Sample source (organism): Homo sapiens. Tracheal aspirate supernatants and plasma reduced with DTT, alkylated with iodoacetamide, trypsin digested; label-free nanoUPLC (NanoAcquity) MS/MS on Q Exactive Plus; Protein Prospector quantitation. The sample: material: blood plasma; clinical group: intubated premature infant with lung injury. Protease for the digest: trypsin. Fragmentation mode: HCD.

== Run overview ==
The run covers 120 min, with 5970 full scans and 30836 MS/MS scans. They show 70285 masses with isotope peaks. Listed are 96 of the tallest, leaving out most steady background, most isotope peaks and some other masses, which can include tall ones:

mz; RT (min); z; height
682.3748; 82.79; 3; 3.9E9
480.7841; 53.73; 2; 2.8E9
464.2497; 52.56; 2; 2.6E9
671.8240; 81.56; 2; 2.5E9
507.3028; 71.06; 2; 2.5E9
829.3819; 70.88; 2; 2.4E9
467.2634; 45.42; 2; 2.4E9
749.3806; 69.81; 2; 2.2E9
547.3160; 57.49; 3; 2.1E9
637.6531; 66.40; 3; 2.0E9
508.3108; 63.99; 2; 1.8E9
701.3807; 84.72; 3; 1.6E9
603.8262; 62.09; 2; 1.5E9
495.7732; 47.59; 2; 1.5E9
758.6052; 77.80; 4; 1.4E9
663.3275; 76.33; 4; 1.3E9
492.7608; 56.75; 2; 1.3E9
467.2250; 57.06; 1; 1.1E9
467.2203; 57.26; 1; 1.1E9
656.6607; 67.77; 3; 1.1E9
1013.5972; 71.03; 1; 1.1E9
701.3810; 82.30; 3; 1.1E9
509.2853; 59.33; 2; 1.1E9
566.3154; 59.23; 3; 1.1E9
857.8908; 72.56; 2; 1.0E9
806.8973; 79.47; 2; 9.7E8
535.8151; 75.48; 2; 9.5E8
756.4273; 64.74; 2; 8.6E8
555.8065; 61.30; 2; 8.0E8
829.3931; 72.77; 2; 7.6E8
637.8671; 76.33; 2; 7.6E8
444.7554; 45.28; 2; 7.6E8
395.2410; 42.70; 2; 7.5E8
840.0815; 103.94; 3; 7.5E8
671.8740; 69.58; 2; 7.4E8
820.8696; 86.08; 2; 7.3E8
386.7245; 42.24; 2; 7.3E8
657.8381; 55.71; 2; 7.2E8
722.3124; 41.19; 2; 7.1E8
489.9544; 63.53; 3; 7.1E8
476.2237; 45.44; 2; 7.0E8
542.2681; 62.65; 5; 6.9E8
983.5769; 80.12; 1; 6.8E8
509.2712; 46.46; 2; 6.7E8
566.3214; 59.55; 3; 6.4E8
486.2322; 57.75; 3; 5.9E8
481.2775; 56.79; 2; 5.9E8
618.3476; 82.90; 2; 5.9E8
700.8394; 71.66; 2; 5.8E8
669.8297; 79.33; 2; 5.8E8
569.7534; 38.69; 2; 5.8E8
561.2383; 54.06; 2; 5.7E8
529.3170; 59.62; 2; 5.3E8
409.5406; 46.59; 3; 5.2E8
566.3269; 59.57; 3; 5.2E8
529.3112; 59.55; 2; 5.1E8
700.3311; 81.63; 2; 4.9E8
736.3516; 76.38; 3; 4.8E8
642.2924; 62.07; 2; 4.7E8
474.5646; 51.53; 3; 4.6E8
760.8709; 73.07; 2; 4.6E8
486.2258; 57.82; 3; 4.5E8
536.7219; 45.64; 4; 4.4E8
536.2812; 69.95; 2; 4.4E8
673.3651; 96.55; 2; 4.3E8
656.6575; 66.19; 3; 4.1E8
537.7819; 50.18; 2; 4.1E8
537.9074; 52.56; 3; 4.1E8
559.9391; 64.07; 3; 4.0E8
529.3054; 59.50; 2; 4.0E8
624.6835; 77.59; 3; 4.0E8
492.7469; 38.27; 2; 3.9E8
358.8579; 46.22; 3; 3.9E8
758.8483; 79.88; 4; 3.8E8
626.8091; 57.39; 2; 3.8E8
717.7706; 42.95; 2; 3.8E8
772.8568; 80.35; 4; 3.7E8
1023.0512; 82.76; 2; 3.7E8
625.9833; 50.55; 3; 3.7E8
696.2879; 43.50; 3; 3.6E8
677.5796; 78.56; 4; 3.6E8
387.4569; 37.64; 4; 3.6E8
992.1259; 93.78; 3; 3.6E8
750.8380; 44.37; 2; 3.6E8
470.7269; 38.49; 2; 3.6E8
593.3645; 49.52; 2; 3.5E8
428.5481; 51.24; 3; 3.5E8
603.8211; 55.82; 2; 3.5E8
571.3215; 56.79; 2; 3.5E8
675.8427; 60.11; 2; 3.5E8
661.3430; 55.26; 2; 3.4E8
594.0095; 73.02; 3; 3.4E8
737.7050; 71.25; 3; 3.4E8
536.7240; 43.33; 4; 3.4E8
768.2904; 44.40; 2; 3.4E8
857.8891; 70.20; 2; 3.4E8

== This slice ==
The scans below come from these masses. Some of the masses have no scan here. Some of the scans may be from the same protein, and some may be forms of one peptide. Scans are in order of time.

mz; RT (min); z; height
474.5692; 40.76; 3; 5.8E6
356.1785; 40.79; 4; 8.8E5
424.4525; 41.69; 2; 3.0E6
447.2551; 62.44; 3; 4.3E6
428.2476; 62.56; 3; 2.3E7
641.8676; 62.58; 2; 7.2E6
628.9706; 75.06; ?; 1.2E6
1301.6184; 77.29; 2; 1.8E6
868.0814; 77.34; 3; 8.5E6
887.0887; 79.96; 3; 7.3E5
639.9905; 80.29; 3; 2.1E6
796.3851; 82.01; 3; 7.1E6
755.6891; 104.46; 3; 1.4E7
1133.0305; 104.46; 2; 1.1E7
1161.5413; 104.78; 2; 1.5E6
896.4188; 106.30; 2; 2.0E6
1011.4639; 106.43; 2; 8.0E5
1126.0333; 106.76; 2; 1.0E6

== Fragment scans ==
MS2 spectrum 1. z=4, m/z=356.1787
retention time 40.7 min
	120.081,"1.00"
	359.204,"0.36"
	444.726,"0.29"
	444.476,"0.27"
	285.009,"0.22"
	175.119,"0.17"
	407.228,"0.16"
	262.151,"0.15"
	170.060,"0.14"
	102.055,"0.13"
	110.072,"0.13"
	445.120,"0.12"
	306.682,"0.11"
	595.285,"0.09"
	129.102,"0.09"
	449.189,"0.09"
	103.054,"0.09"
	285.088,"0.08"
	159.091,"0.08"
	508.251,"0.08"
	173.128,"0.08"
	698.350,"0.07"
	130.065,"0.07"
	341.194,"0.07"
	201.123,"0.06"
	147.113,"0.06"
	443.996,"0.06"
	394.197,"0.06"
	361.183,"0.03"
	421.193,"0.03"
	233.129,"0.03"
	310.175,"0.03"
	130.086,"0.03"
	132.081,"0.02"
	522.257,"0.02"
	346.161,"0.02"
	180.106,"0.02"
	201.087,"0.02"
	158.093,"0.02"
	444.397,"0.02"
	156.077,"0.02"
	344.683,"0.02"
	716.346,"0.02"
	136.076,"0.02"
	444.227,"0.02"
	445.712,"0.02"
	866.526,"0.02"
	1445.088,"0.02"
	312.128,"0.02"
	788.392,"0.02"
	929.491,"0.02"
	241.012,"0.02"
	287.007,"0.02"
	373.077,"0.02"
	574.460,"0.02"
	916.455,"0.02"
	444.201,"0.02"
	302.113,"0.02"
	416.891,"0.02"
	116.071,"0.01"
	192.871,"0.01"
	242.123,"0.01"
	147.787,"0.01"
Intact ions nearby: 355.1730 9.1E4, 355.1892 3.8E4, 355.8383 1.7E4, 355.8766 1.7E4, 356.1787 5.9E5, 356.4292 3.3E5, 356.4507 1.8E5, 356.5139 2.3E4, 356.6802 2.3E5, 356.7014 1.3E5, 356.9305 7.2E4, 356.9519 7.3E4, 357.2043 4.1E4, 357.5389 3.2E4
Peak labels: 120.081 [imm F], 359.204 [y3], 175.119 [y1], 262.151 [y2], 102.055 [imm E], 110.072 [imm H], 449.189 [b4], 341.194 [y3-H2O], 394.197 [b8++], 421.193 [a4], 180.106 [y3++], 201.087 [int. AE], 158.093 [y1-NH3], 716.346 [b7], 312.128 [b3]
Best match: SSHHPGIAEFPSR, probability 0.99
From: Fibrinogen alpha chain (FGA, P02671)

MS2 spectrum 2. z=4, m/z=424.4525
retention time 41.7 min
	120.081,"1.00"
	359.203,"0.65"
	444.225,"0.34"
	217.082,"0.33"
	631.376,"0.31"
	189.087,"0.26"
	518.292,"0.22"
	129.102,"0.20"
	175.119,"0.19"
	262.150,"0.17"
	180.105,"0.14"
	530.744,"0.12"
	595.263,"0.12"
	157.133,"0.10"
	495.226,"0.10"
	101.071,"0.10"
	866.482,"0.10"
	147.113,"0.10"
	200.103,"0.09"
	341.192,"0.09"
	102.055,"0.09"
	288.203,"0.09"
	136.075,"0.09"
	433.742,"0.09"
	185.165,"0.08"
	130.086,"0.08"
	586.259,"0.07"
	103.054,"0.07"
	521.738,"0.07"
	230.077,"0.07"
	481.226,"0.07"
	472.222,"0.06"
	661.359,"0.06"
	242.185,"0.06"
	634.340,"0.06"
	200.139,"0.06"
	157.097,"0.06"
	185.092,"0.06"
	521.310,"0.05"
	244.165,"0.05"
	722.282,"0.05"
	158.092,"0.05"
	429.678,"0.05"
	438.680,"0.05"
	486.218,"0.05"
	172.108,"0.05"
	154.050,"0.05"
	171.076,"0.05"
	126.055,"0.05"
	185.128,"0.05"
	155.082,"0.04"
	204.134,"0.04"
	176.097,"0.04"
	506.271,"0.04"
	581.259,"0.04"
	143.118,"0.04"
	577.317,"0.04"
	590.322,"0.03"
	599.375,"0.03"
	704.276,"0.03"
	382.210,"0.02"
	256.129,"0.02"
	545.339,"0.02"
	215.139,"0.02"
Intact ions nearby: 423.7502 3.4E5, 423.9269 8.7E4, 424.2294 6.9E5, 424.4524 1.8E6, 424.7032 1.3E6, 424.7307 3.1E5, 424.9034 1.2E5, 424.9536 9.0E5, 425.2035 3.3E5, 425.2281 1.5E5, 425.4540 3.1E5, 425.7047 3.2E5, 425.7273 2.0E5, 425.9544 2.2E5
Peak labels: 120.081 [imm F], 359.203 [y3], 217.082 [b2], 189.087 [a2], 175.119 [y1], 262.150 [y2], 180.105 [y3++], 530.744 [b10++], 595.263 [b11++], 157.133 [int. IA-CO], 495.226 [b9++], 341.192 [y3-H2O], 102.055 [a1], 586.259 [b11-H2O++], 521.738 [b10-H2O++], 157.097 [int. PS-CO], 185.092 [int. PS], 722.282 [b6], 158.092 [y1-NH3], 429.678 [b8-H2O++], 438.680 [b8++], 486.218 [b9-H2O++], 185.128 [int. IA], 155.082 [int. PG], 506.271 [y4], 704.276 [b6-H2O]
Best match: ESSSH[Carbamidomethyl]HPGIAEFPSR, probability 0.25; or ESSSHH[Carbamidomethyl]PGIAEFPSR, probability 0.25; or [Carbamidomethyl]-ESSSHHPGIAEFPSR, probability 0.20; or something else, probability 0.30
These differ only in where the modification sits.
From: Fibrinogen alpha chain (FGA, P02671), if the peptide is right

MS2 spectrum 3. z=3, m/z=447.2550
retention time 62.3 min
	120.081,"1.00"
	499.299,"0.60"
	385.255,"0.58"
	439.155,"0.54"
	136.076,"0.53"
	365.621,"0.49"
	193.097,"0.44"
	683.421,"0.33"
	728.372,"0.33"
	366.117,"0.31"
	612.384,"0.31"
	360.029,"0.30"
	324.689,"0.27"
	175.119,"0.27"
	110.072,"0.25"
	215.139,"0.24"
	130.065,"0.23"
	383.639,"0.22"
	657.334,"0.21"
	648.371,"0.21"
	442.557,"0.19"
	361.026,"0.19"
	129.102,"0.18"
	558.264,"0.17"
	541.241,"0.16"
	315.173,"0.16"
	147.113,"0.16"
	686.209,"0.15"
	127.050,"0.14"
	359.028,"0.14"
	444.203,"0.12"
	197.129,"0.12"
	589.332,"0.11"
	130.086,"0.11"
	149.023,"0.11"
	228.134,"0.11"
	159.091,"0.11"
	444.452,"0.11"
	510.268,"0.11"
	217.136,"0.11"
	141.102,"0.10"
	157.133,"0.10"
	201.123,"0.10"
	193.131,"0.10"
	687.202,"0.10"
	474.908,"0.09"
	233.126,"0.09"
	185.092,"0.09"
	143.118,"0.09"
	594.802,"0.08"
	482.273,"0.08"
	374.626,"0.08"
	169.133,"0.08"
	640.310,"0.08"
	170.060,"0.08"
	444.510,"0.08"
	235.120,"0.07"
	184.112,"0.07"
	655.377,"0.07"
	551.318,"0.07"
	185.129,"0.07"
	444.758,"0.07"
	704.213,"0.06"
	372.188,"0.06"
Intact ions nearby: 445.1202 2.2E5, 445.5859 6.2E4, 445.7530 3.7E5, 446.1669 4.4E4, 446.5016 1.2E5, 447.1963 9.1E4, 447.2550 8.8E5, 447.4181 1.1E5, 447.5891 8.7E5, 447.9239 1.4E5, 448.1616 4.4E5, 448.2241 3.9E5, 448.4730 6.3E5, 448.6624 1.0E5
Peak labels: 499.299 [y4], 385.255 [y3], 683.421 [y6], 728.372 [b6], 612.384 [y5], 175.119 [y1], 657.334 [b5], 558.264 [b4], 541.241 [b4-NH3], 159.091 [imm W], 193.131 [y3++], 482.273 [y4-NH3], 640.310 [b5-NH3], 372.188 [b3]
Best match: KGE[Carbamidomethyl]WVALNPLR, probability 0.60; or [Carbamidomethyl]-KGEWVALNPLR, probability 0.05; or something else, probability 0.35
These differ only in where the modification sits.
From: Complement factor H (CFH, P08603), if the peptide is right

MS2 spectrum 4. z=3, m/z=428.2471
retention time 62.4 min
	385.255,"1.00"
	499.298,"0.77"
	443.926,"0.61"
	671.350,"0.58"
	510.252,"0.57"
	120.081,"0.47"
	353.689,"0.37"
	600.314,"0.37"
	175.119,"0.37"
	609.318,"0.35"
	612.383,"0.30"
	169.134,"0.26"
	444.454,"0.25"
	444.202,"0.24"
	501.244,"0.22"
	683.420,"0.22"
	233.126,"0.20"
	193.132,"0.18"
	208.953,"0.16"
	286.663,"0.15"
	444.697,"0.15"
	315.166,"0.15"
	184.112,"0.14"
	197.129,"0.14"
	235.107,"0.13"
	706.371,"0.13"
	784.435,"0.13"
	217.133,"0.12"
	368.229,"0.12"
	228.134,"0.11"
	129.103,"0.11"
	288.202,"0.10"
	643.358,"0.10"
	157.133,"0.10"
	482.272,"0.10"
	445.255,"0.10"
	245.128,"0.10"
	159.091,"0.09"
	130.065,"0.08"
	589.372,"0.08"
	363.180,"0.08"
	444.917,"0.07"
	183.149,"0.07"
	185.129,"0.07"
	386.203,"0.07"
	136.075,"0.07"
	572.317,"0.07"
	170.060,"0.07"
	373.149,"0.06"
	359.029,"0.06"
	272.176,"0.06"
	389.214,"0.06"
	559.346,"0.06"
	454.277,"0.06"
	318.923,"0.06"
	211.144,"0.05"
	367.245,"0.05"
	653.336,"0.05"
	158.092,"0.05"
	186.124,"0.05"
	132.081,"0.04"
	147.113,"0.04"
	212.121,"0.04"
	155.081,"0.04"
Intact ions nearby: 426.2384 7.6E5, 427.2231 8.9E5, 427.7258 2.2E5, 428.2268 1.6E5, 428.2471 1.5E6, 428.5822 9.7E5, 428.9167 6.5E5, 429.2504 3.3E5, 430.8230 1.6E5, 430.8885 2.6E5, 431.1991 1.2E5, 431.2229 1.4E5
Peak labels: 385.255 [y3], 499.298 [y4], 671.350 [b6], 600.314 [b5], 175.119 [y1], 612.383 [y5], 501.244 [b4], 683.420 [y6], 193.132 [y3++], 315.166 [b3], 784.435 [b7], 368.229 [y3-NH3], 228.134 [int. LN], 288.202 [y2], 643.358 [a6], 157.133 [int. AL-CO], 482.272 [y4-NH3], 159.091 [imm W], 183.149 [int. PL-CO], 185.129 [int. AL], 572.317 [a5], 373.149 [int. GEW], 211.144 [int. PL], 367.245 [y3-H2O], 653.336 [b6-H2O], 158.092 [y1-NH3], 186.124 [b2]
Best match: KGEWVALNPLR, probability 0.99
From: Complement factor H (CFH, P08603)
Likely co-fragmented peptide: FPVFMGR/2 at m/z 427.23, with 245.128 [b2], 363.180 [y3], 510.252 [y4], 609.318 [y5], 706.371 [y6]

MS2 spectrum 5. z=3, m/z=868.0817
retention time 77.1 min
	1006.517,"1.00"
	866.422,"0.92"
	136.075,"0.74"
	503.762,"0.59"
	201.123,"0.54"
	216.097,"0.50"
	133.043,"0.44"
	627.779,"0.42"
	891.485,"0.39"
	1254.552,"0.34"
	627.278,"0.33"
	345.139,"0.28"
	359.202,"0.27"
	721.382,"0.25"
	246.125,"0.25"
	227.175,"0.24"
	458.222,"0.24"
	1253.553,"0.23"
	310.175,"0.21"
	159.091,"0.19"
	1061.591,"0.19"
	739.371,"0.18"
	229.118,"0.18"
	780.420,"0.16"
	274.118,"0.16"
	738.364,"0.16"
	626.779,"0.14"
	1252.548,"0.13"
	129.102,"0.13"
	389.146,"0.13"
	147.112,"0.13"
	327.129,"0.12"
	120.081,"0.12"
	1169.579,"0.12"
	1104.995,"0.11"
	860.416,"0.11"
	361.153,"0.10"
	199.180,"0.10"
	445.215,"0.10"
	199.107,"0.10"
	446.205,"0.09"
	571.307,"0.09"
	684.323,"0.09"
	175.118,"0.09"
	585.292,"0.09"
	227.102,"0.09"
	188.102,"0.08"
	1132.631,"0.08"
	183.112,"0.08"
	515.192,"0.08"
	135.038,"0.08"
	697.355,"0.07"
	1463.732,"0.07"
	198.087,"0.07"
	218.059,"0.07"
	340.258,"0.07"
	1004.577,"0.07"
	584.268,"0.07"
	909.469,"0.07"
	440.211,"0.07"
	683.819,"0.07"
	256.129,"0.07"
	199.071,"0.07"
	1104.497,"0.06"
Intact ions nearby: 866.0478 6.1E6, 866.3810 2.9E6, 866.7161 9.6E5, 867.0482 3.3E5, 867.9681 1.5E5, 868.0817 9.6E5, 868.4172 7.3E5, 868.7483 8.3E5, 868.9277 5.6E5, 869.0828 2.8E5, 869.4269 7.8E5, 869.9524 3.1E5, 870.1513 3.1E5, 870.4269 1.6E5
Peak labels: 1006.517 [y9], 136.075 [imm Y], 503.762 [y9++], 216.097 [b2], 345.139 [b3], 458.222 [b4], 310.175 [y2], 159.091 [imm W], 780.420 [y7], 129.102 [y1-H2O], 389.146 [int. WSD], 147.112 [y1], 327.129 [b3-H2O], 1169.579 [y10], 571.307 [b5], 585.292 [y10++], 188.102 [a2], 198.087 [b2-H2O], 584.268 [int. PEGTQA], 909.469 [y8], 440.211 [b4-H2O], 199.071 [b2-NH3]
Best match: NTEILTGSWSDQTYPEGTQAIYK, probability 0.90
From: Complement factor H (CFH, P08603)

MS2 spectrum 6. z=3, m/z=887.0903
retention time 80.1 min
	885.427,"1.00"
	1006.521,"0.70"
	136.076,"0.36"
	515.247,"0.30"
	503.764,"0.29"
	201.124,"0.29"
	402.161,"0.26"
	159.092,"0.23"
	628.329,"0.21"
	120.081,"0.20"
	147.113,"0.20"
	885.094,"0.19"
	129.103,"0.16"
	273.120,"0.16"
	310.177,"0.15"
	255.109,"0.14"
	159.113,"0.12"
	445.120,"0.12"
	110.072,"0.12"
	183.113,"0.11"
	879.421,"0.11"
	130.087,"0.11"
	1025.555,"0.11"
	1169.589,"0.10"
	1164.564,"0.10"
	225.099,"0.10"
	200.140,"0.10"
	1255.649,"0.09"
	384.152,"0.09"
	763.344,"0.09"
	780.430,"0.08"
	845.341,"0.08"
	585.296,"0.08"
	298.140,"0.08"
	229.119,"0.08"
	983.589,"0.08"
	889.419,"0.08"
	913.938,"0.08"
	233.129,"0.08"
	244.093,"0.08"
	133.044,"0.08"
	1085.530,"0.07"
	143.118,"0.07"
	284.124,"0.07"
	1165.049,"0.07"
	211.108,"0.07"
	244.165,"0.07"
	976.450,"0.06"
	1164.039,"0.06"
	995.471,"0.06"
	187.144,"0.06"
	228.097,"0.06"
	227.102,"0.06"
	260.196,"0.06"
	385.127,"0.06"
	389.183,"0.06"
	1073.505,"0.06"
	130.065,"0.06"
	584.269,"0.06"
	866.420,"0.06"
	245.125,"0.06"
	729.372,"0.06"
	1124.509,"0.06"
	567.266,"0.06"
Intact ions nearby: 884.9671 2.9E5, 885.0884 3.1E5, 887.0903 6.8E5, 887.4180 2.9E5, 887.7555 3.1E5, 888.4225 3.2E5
Peak labels: 1006.521 [y9], 136.076 [imm Y], 515.247 [b4], 503.764 [y9++], 402.161 [b3], 159.092 [imm W], 628.329 [b5], 147.113 [y1], 129.103 [y1-H2O], 273.120 [b2], 310.177 [y2], 255.109 [b2-H2O], 130.087 [y1-NH3], 1169.589 [y10], 384.152 [b3-H2O], 780.430 [y7], 585.296 [y10++], 244.093 [int. DQ], 284.124 [int. PEG], 227.102 [int. PE], 584.269 [int. PEGTQA], 245.125 [a2], 729.372 [b6]
Best match: [Carbamidomethyl]-NTEILTGSWSDQTYPEGTQAIYK, probability 0.35; or something else, probability 0.65
From: Complement factor H (CFH, P08603), if the peptide is right

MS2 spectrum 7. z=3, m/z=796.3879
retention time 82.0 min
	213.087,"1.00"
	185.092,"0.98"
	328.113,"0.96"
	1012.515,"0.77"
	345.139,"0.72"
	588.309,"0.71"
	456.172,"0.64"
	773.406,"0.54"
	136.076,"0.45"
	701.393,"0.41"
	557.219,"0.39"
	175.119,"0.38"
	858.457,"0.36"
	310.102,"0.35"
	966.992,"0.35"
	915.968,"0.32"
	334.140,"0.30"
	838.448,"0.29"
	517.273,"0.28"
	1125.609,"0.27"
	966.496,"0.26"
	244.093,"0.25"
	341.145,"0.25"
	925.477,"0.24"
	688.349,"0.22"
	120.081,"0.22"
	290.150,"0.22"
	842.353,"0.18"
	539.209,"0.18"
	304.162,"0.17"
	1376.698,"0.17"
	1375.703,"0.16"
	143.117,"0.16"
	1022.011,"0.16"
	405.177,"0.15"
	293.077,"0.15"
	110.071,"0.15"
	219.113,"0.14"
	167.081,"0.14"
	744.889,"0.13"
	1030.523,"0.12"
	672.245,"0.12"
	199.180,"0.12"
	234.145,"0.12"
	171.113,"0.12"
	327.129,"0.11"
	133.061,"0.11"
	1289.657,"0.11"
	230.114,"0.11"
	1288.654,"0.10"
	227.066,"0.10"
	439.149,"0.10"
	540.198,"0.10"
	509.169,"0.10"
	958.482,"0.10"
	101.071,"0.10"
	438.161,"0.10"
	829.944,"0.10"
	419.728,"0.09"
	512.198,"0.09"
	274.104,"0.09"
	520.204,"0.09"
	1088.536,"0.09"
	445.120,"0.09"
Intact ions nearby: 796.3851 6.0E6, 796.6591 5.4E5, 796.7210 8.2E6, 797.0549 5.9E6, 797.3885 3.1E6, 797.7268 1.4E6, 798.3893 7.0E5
Peak labels: 213.087 [b2], 185.092 [a2], 328.113 [b3], 1012.515 [y9], 345.139 [int. DQT], 588.309 [y5], 456.172 [b4], 773.406 [y14++], 136.076 [imm Y], 701.393 [y6], 557.219 [b5], 175.119 [y1], 858.457 [y16++], 310.102 [b3-H2O], 966.992 [y18++ iso1], 915.968 [y17++], 838.448 [y7], 517.273 [y4], 1125.609 [y10], 966.496 [y18++], 244.093 [int. DQ], 341.145 [int. PDQ], 925.477 [y8], 688.349 [y12++], 842.353 [b8], 539.209 [b5-H2O], 304.162 [y2], 1376.698 [y12 iso1], 1375.703 [y12], 143.117 [int. GL-CO], 1022.011 [y19-NH3++], 110.071 [imm H], 744.889 [y13++], 1030.523 [y19++], 672.245 [b6], 171.113 [int. GL], 327.129 [int. DQT-H2O], 1289.657 [y11 iso1], 230.114 [int. QT], 1288.654 [y11], 439.149 [b4-NH3], 540.198 [b5-NH3], 101.071 [imm Q], 438.161 [b4-H2O], 829.944 [y15++], 419.728 [y7++], 274.104 [int. TDG]
Best match: DPDQTDGLGLSYLSSHIANVER, probability 0.99
From: Gelsolin (GSN, P06396)

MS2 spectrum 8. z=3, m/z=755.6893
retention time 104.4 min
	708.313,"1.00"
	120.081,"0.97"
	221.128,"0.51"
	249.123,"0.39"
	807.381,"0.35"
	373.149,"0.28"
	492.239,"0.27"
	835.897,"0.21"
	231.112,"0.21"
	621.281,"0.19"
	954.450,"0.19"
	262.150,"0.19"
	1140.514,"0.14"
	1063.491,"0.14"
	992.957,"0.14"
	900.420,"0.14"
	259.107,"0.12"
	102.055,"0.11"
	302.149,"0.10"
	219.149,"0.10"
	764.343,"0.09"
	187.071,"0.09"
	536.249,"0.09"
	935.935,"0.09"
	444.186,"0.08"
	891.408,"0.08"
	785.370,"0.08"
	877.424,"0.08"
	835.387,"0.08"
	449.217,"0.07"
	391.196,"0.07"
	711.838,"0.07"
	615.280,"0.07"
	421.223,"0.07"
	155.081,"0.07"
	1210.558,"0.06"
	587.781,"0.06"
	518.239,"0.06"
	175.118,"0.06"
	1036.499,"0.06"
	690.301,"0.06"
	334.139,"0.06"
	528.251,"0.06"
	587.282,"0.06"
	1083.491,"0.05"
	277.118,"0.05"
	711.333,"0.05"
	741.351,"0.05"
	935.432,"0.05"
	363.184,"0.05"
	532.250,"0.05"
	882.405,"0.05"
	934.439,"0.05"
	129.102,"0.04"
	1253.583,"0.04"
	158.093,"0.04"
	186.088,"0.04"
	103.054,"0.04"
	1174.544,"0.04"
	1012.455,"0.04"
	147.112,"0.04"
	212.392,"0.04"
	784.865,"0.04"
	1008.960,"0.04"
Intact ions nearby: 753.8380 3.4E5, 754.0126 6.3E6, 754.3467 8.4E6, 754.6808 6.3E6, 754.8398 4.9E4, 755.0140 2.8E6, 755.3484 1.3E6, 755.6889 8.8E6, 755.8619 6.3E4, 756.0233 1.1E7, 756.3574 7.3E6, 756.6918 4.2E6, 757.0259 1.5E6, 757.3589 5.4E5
Peak labels: 708.313 [y6], 120.081 [imm F], 221.128 [a2], 249.123 [b2], 807.381 [y7], 492.239 [y4], 231.112 [b2-H2O], 621.281 [y5], 954.450 [y8], 262.150 [y2], 1140.514 [y10], 259.107 [int. EF-H2O], 102.055 [imm E], 302.149 [int. FPG], 187.071 [int. GE], 536.249 [int. PGFFS], 449.217 [int. FPGF], 391.196 [y3], 155.081 [int. PG], 175.118 [y1], 690.301 [y6-H2O], 334.139 [int. GEF], 1083.491 [y9], 277.118 [int. EF], 741.351 [y13++], 532.250 [b5-H2O], 158.093 [y1-NH3], 1012.455 [b9], 784.865 [y14++], 1008.960 [y18++]
Best match: TFPGFFSPMLGEFVSETESR, probability 0.99
From: Fibrinogen alpha chain (FGA, P02671)

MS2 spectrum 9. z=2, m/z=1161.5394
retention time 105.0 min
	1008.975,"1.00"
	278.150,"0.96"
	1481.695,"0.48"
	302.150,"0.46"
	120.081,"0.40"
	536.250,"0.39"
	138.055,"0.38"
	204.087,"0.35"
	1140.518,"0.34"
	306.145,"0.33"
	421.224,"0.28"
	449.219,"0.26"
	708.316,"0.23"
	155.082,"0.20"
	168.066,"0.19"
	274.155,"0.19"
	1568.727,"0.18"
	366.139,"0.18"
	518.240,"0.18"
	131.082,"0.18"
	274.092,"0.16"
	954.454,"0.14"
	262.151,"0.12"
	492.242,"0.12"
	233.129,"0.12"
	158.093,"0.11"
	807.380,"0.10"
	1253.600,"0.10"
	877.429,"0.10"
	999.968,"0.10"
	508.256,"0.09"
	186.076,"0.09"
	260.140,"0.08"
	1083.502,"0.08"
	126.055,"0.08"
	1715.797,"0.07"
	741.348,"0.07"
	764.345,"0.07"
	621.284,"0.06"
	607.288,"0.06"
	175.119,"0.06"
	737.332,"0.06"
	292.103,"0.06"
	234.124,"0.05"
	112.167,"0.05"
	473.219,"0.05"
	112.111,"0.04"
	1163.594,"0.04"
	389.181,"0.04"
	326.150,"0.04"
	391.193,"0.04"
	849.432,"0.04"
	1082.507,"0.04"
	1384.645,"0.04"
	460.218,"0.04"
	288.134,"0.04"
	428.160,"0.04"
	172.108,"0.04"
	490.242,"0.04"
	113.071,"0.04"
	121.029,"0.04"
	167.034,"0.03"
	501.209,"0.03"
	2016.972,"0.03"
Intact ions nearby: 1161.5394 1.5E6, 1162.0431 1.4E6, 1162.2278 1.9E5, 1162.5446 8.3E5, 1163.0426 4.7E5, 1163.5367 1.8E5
Against scan 8, this peptide measures about 57.02 Da heavier. Recurring here: that scan's y5, y6, y7, y8, y9, y10, y13++ and y18++. Moved by the same mass: scan 8's b2 to 306.145.
Peak labels: 1008.975 [y18++], 278.150 [a2], 1481.695 [y13], 302.150 [int. FPG], 120.081 [imm F], 536.250 [int. PGFFS], 1140.518 [y10], 306.145 [b2], 449.219 [int. FPGF], 708.316 [y6], 155.082 [int. PG], 1568.727 [y14], 131.082 [a1], 954.454 [y8], 262.151 [y2], 492.242 [y4], 158.093 [y1-NH3], 807.380 [y7], 1253.600 [y11], 999.968 [y18-H2O++], 1083.502 [y9], 1715.797 [y15], 741.348 [y13++], 621.284 [y5], 607.288 [b5], 175.119 [y1], 391.193 [y3], 1082.507 [y19++], 1384.645 [y12], 460.218 [b4], 288.134 [b2-H2O]
Best match: [Carbamidomethyl]-TFPGFFSPMLGEFVSETESR, probability 0.80; or something else, probability 0.20
From: Fibrinogen alpha chain (FGA, P02671), if the peptide is right

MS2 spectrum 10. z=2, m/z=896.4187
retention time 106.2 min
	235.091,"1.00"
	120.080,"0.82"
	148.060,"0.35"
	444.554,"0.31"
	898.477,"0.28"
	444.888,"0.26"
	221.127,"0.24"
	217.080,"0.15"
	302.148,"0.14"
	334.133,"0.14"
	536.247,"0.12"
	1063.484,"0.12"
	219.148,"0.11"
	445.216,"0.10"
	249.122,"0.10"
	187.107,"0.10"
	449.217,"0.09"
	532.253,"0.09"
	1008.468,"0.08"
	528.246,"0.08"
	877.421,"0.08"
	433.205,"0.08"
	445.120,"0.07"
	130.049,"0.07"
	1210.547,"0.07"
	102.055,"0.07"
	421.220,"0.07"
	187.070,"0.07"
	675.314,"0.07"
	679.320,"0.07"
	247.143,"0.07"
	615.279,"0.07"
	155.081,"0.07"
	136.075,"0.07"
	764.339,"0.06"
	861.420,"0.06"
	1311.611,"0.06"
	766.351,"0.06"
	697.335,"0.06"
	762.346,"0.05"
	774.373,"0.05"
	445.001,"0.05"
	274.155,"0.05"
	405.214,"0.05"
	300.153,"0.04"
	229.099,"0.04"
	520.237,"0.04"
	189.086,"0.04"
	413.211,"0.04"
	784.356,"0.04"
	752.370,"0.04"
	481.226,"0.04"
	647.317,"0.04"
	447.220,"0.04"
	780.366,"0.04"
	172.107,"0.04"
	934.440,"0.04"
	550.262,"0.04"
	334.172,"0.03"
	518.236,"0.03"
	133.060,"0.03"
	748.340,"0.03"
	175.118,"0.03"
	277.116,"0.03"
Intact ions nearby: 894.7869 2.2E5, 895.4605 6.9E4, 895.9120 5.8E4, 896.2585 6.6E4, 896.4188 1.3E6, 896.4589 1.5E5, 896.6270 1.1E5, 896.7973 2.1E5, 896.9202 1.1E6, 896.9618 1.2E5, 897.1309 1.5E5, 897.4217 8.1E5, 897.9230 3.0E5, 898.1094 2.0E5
Compared with scan 8, this peptide measures about 473.22 Da lighter. The peaks in common include that scan's b2. Shifted by that mass: scan 8's y5 to 148.060 (y1 here), y6 to 235.091 (y2 here), y8 to 481.226 (y4 here).
Peak labels: 235.091 [y2], 120.080 [imm F], 148.060 [y1], 221.127 [a2], 217.080 [y2-H2O], 302.148 [int. FPG], 536.247 [int. PGFFS], 219.148 [int. FV-CO], 249.122 [b2], 187.107 [int. VS], 449.217 [int. FPGF], 532.253 [b5-H2O], 1008.468 [y9], 528.246 [int. PMLGE], 433.205 [int. GEFV], 130.049 [y1-H2O], 102.055 [imm E], 187.070 [int. GE], 675.314 [int. PMLGEF], 679.320 [b6-H2O], 247.143 [int. FV], 155.081 [int. PG], 1311.611 [b12], 766.351 [b7-H2O], 697.335 [b6], 300.153 [int. LGE], 229.099 [int. PM], 784.356 [b7], 481.226 [y4], 447.220 [int. LGEF], 780.366 [y7], 550.262 [b5], 334.172 [int. FVS], 277.116 [int. EF]
Best match: TFPGFFSPMLGEFVSE, probability 0.99
From: Fibrinogen alpha chain (FGA, P02671)

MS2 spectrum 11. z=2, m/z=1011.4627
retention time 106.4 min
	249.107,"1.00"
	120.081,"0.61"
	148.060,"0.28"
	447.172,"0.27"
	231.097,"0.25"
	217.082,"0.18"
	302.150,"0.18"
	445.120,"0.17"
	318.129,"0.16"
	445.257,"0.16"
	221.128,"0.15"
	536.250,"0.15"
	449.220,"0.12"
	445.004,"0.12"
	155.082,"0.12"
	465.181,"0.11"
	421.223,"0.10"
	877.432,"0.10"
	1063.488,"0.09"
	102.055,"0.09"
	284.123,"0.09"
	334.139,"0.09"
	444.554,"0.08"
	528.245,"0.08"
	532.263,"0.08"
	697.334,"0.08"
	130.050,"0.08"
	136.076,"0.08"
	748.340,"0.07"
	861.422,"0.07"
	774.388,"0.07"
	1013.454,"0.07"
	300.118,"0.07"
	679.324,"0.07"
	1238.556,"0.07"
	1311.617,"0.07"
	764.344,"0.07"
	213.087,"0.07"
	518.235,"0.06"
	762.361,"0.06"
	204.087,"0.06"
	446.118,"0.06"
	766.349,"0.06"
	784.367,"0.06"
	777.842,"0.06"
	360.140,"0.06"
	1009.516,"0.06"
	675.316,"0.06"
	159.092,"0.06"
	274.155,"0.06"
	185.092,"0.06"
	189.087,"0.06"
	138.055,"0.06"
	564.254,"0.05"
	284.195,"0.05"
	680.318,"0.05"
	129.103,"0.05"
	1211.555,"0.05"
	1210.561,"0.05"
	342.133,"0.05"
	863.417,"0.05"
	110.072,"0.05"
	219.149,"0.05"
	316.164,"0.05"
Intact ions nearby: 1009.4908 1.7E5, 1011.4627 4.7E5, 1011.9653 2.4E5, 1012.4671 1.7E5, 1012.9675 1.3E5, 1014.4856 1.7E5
Relative to scan 10, this peptide measures about 230.09 Da heavier. The peaks in common include that scan's b6, b7, b12 and y1. Shifted by that mass: scan 10's y2 to 465.181 (y4 here), y9 to 1238.556 (y11 here).
Peak labels: 249.107 [y2], 120.081 [imm F], 148.060 [y1], 447.172 [y4-H2O], 231.097 [y2-H2O], 217.082 [int. SE], 302.150 [int. FPG], 318.129 [int. SET], 221.128 [a2], 536.250 [int. PGFFS], 449.220 [int. FPGF], 155.082 [int. PG], 465.181 [y4], 102.055 [imm E], 334.139 [int. GEF], 528.245 [int. PMLGE], 532.263 [b5-H2O], 697.334 [b6], 130.050 [y1-H2O], 300.118 [int. SET-H2O], 679.324 [b6-H2O], 1238.556 [y11], 1311.617 [b12], 766.349 [b7-H2O], 784.367 [b7], 360.140 [y3-H2O], 675.316 [int. PMLGEF], 185.092 [int. SP], 189.087 [int. SE-CO], 564.254 [y5], 863.417 [b8-H2O]
Best match: TFPGFFSPMLGEFVSETE, probability 0.90
From: Fibrinogen alpha chain (FGA, P02671)

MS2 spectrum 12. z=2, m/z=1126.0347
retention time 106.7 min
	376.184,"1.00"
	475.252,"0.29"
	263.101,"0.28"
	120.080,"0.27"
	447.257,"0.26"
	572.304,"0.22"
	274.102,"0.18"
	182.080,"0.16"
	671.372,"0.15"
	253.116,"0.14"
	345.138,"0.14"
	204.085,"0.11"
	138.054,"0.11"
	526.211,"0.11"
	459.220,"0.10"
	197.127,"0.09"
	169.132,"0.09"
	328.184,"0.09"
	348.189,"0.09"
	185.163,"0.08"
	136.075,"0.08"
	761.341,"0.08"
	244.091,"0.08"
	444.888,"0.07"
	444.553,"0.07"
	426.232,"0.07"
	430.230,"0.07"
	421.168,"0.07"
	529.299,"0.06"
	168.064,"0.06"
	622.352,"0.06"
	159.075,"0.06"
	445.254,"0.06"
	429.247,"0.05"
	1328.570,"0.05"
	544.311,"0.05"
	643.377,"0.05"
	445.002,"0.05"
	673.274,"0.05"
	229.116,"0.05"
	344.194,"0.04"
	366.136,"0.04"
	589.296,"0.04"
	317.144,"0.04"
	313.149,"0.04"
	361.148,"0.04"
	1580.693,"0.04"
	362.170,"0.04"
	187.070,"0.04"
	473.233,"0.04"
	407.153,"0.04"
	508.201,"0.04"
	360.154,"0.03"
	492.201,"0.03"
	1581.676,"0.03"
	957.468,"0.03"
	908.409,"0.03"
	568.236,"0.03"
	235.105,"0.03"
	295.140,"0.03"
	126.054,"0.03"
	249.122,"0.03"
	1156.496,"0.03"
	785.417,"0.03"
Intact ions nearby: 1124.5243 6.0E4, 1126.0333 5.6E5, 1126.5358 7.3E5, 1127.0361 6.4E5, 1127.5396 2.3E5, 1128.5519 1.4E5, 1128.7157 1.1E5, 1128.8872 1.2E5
Peak labels: 376.184 [b3], 475.252 [b4], 263.101 [b2], 120.080 [imm F], 447.257 [a4], 572.304 [b5], 274.102 [int. TGD], 182.080 [y1], 671.372 [b6], 253.116 [y2], 345.138 [int. TGDA], 526.211 [y5], 197.127 [int. VP], 169.132 [int. VP-CO], 328.184 [int. DLV], 348.189 [a3], 136.075 [imm Y], 244.091 [int. GDA], 426.232 [int. PTNL], 421.168 [int. FTGD], 622.352 [int. PVPTNL], 159.075 [int. TG], 544.311 [a5], 643.377 [a6], 673.274 [y6], 229.116 [int. DL], 589.296 [int. PTNLY], 313.149 [int. PTN], 1580.693 [y14], 187.070 [int. DA], 407.153 [y4-H2O], 508.201 [y5-H2O], 235.105 [a2], 295.140 [int. FF], 249.122 [int. FT]
Best match: FDLVPVPTNLYGDFFTGDAY, probability 0.90
From: Gelsolin (GSN, P06396)

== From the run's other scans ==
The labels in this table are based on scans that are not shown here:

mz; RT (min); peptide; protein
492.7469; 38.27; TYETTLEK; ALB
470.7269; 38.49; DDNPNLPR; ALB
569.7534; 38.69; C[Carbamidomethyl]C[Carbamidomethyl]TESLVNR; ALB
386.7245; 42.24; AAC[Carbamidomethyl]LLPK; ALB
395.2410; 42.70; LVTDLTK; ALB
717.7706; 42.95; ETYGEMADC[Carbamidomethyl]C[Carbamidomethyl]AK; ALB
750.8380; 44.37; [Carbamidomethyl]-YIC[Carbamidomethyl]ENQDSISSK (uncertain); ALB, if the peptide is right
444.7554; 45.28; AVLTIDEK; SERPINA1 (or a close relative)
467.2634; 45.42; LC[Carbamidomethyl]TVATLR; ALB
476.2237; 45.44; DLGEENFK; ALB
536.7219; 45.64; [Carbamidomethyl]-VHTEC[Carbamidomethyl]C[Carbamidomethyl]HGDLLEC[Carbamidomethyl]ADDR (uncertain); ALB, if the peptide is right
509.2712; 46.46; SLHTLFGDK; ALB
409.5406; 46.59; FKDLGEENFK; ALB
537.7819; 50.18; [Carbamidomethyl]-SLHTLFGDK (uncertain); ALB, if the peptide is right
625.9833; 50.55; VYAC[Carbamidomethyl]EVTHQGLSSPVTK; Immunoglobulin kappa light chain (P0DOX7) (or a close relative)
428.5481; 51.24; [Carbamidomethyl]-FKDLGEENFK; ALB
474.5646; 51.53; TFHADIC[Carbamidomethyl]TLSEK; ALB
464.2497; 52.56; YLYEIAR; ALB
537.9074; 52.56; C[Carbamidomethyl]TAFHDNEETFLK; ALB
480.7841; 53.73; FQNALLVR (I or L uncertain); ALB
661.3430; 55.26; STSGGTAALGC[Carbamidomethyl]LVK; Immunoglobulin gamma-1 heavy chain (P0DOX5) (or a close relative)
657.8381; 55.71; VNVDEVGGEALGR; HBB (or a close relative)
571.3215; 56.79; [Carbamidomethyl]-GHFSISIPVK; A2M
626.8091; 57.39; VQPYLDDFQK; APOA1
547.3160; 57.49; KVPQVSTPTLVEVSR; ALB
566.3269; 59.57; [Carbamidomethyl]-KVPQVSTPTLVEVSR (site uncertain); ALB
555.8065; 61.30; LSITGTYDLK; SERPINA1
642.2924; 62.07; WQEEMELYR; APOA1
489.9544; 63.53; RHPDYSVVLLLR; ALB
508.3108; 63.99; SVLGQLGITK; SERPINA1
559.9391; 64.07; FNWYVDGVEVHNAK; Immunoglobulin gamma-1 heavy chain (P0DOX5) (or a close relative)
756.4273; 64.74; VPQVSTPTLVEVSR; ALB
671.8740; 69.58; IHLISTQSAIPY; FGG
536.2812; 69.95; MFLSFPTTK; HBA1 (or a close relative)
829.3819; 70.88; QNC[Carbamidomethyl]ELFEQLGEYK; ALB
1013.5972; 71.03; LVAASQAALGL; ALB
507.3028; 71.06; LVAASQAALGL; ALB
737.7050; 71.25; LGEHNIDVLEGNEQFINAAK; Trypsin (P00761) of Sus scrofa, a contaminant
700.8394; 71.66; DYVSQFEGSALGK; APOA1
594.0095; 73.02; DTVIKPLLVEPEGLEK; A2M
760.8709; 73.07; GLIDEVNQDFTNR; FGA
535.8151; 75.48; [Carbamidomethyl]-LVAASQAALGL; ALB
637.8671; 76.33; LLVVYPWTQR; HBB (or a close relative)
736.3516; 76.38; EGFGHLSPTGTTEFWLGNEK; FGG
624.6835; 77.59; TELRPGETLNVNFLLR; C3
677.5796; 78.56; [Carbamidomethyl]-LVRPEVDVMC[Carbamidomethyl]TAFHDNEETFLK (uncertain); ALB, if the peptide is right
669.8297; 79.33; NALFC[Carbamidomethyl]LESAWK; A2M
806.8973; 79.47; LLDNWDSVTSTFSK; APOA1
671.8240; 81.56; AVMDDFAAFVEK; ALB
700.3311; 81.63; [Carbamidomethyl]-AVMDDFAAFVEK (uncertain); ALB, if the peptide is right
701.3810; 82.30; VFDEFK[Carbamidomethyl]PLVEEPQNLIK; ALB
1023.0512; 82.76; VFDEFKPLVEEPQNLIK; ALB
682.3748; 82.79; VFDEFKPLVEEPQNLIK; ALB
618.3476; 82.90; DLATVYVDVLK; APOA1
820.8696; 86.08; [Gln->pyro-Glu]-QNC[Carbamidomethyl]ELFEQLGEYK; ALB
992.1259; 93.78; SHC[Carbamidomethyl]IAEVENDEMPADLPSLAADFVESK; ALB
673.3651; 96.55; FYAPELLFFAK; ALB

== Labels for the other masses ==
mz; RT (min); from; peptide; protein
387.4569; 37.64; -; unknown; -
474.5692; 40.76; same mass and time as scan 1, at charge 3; SSHHPGIAEFPSR; FGA
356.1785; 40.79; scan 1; SSHHPGIAEFPSR; FGA
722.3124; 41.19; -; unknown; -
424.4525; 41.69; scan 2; ESSSH[Carbamidomethyl]HPGIAEFPSR (only a guess); FGA, if the peptide is right
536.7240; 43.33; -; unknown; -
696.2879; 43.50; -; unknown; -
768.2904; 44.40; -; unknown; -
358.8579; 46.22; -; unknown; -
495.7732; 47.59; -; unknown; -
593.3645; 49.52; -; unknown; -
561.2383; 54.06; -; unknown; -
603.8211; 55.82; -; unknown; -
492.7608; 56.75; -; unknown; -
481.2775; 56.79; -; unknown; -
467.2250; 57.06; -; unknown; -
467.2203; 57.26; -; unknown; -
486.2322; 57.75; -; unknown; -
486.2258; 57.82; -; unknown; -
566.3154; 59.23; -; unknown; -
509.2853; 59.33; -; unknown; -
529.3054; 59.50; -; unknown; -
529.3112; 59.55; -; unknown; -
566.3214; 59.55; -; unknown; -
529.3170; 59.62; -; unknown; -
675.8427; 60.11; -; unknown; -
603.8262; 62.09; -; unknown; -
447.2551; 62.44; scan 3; KGE[Carbamidomethyl]WVALNPLR (uncertain); CFH, if the peptide is right
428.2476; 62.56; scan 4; KGEWVALNPLR; CFH
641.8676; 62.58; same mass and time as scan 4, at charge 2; KGEWVALNPLR; CFH
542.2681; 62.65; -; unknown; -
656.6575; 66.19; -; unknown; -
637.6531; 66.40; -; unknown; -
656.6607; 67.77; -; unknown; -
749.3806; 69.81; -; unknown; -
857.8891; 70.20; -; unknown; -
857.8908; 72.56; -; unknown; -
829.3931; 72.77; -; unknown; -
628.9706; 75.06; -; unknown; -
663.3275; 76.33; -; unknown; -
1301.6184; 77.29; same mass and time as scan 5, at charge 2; NTEILTGSWSDQTYPEGTQAIYK; CFH
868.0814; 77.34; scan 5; NTEILTGSWSDQTYPEGTQAIYK; CFH
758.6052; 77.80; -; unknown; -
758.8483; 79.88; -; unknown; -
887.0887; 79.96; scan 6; [Carbamidomethyl]-NTEILTGSWSDQTYPEGTQAIYK (only a guess); CFH, if the peptide is right
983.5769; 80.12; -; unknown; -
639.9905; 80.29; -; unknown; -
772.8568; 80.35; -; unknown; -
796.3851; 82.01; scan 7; DPDQTDGLGLSYLSSHIANVER; GSN
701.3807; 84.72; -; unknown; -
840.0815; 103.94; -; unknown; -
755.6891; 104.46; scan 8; TFPGFFSPMLGEFVSETESR; FGA
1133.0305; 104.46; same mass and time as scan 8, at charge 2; TFPGFFSPMLGEFVSETESR; FGA
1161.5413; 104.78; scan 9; [Carbamidomethyl]-TFPGFFSPMLGEFVSETESR (uncertain); FGA, if the peptide is right
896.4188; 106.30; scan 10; TFPGFFSPMLGEFVSE; FGA
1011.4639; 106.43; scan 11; TFPGFFSPMLGEFVSETE; FGA
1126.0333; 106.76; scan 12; FDLVPVPTNLYGDFFTGDAY; GSN

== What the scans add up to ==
- Scans 1, 8, 10 and 11: 4 peptides of Fibrinogen alpha chain (FGA, P02671). These scans cover residues 528-547 and 561-573 of its 866 residues. Scans 2 and 9 may belong here too.
- Scans 4 and 5: 2 peptides of Complement factor H (CFH, P08603). These scans cover residues 29-51 and 68-78 of its 1231 residues. Scans 3 and 6 may belong here too.
- Scans 7 and 12: 2 peptides of Gelsolin (GSN, P06396). These scans cover residues 76-95 and 398-419 of its 782 residues.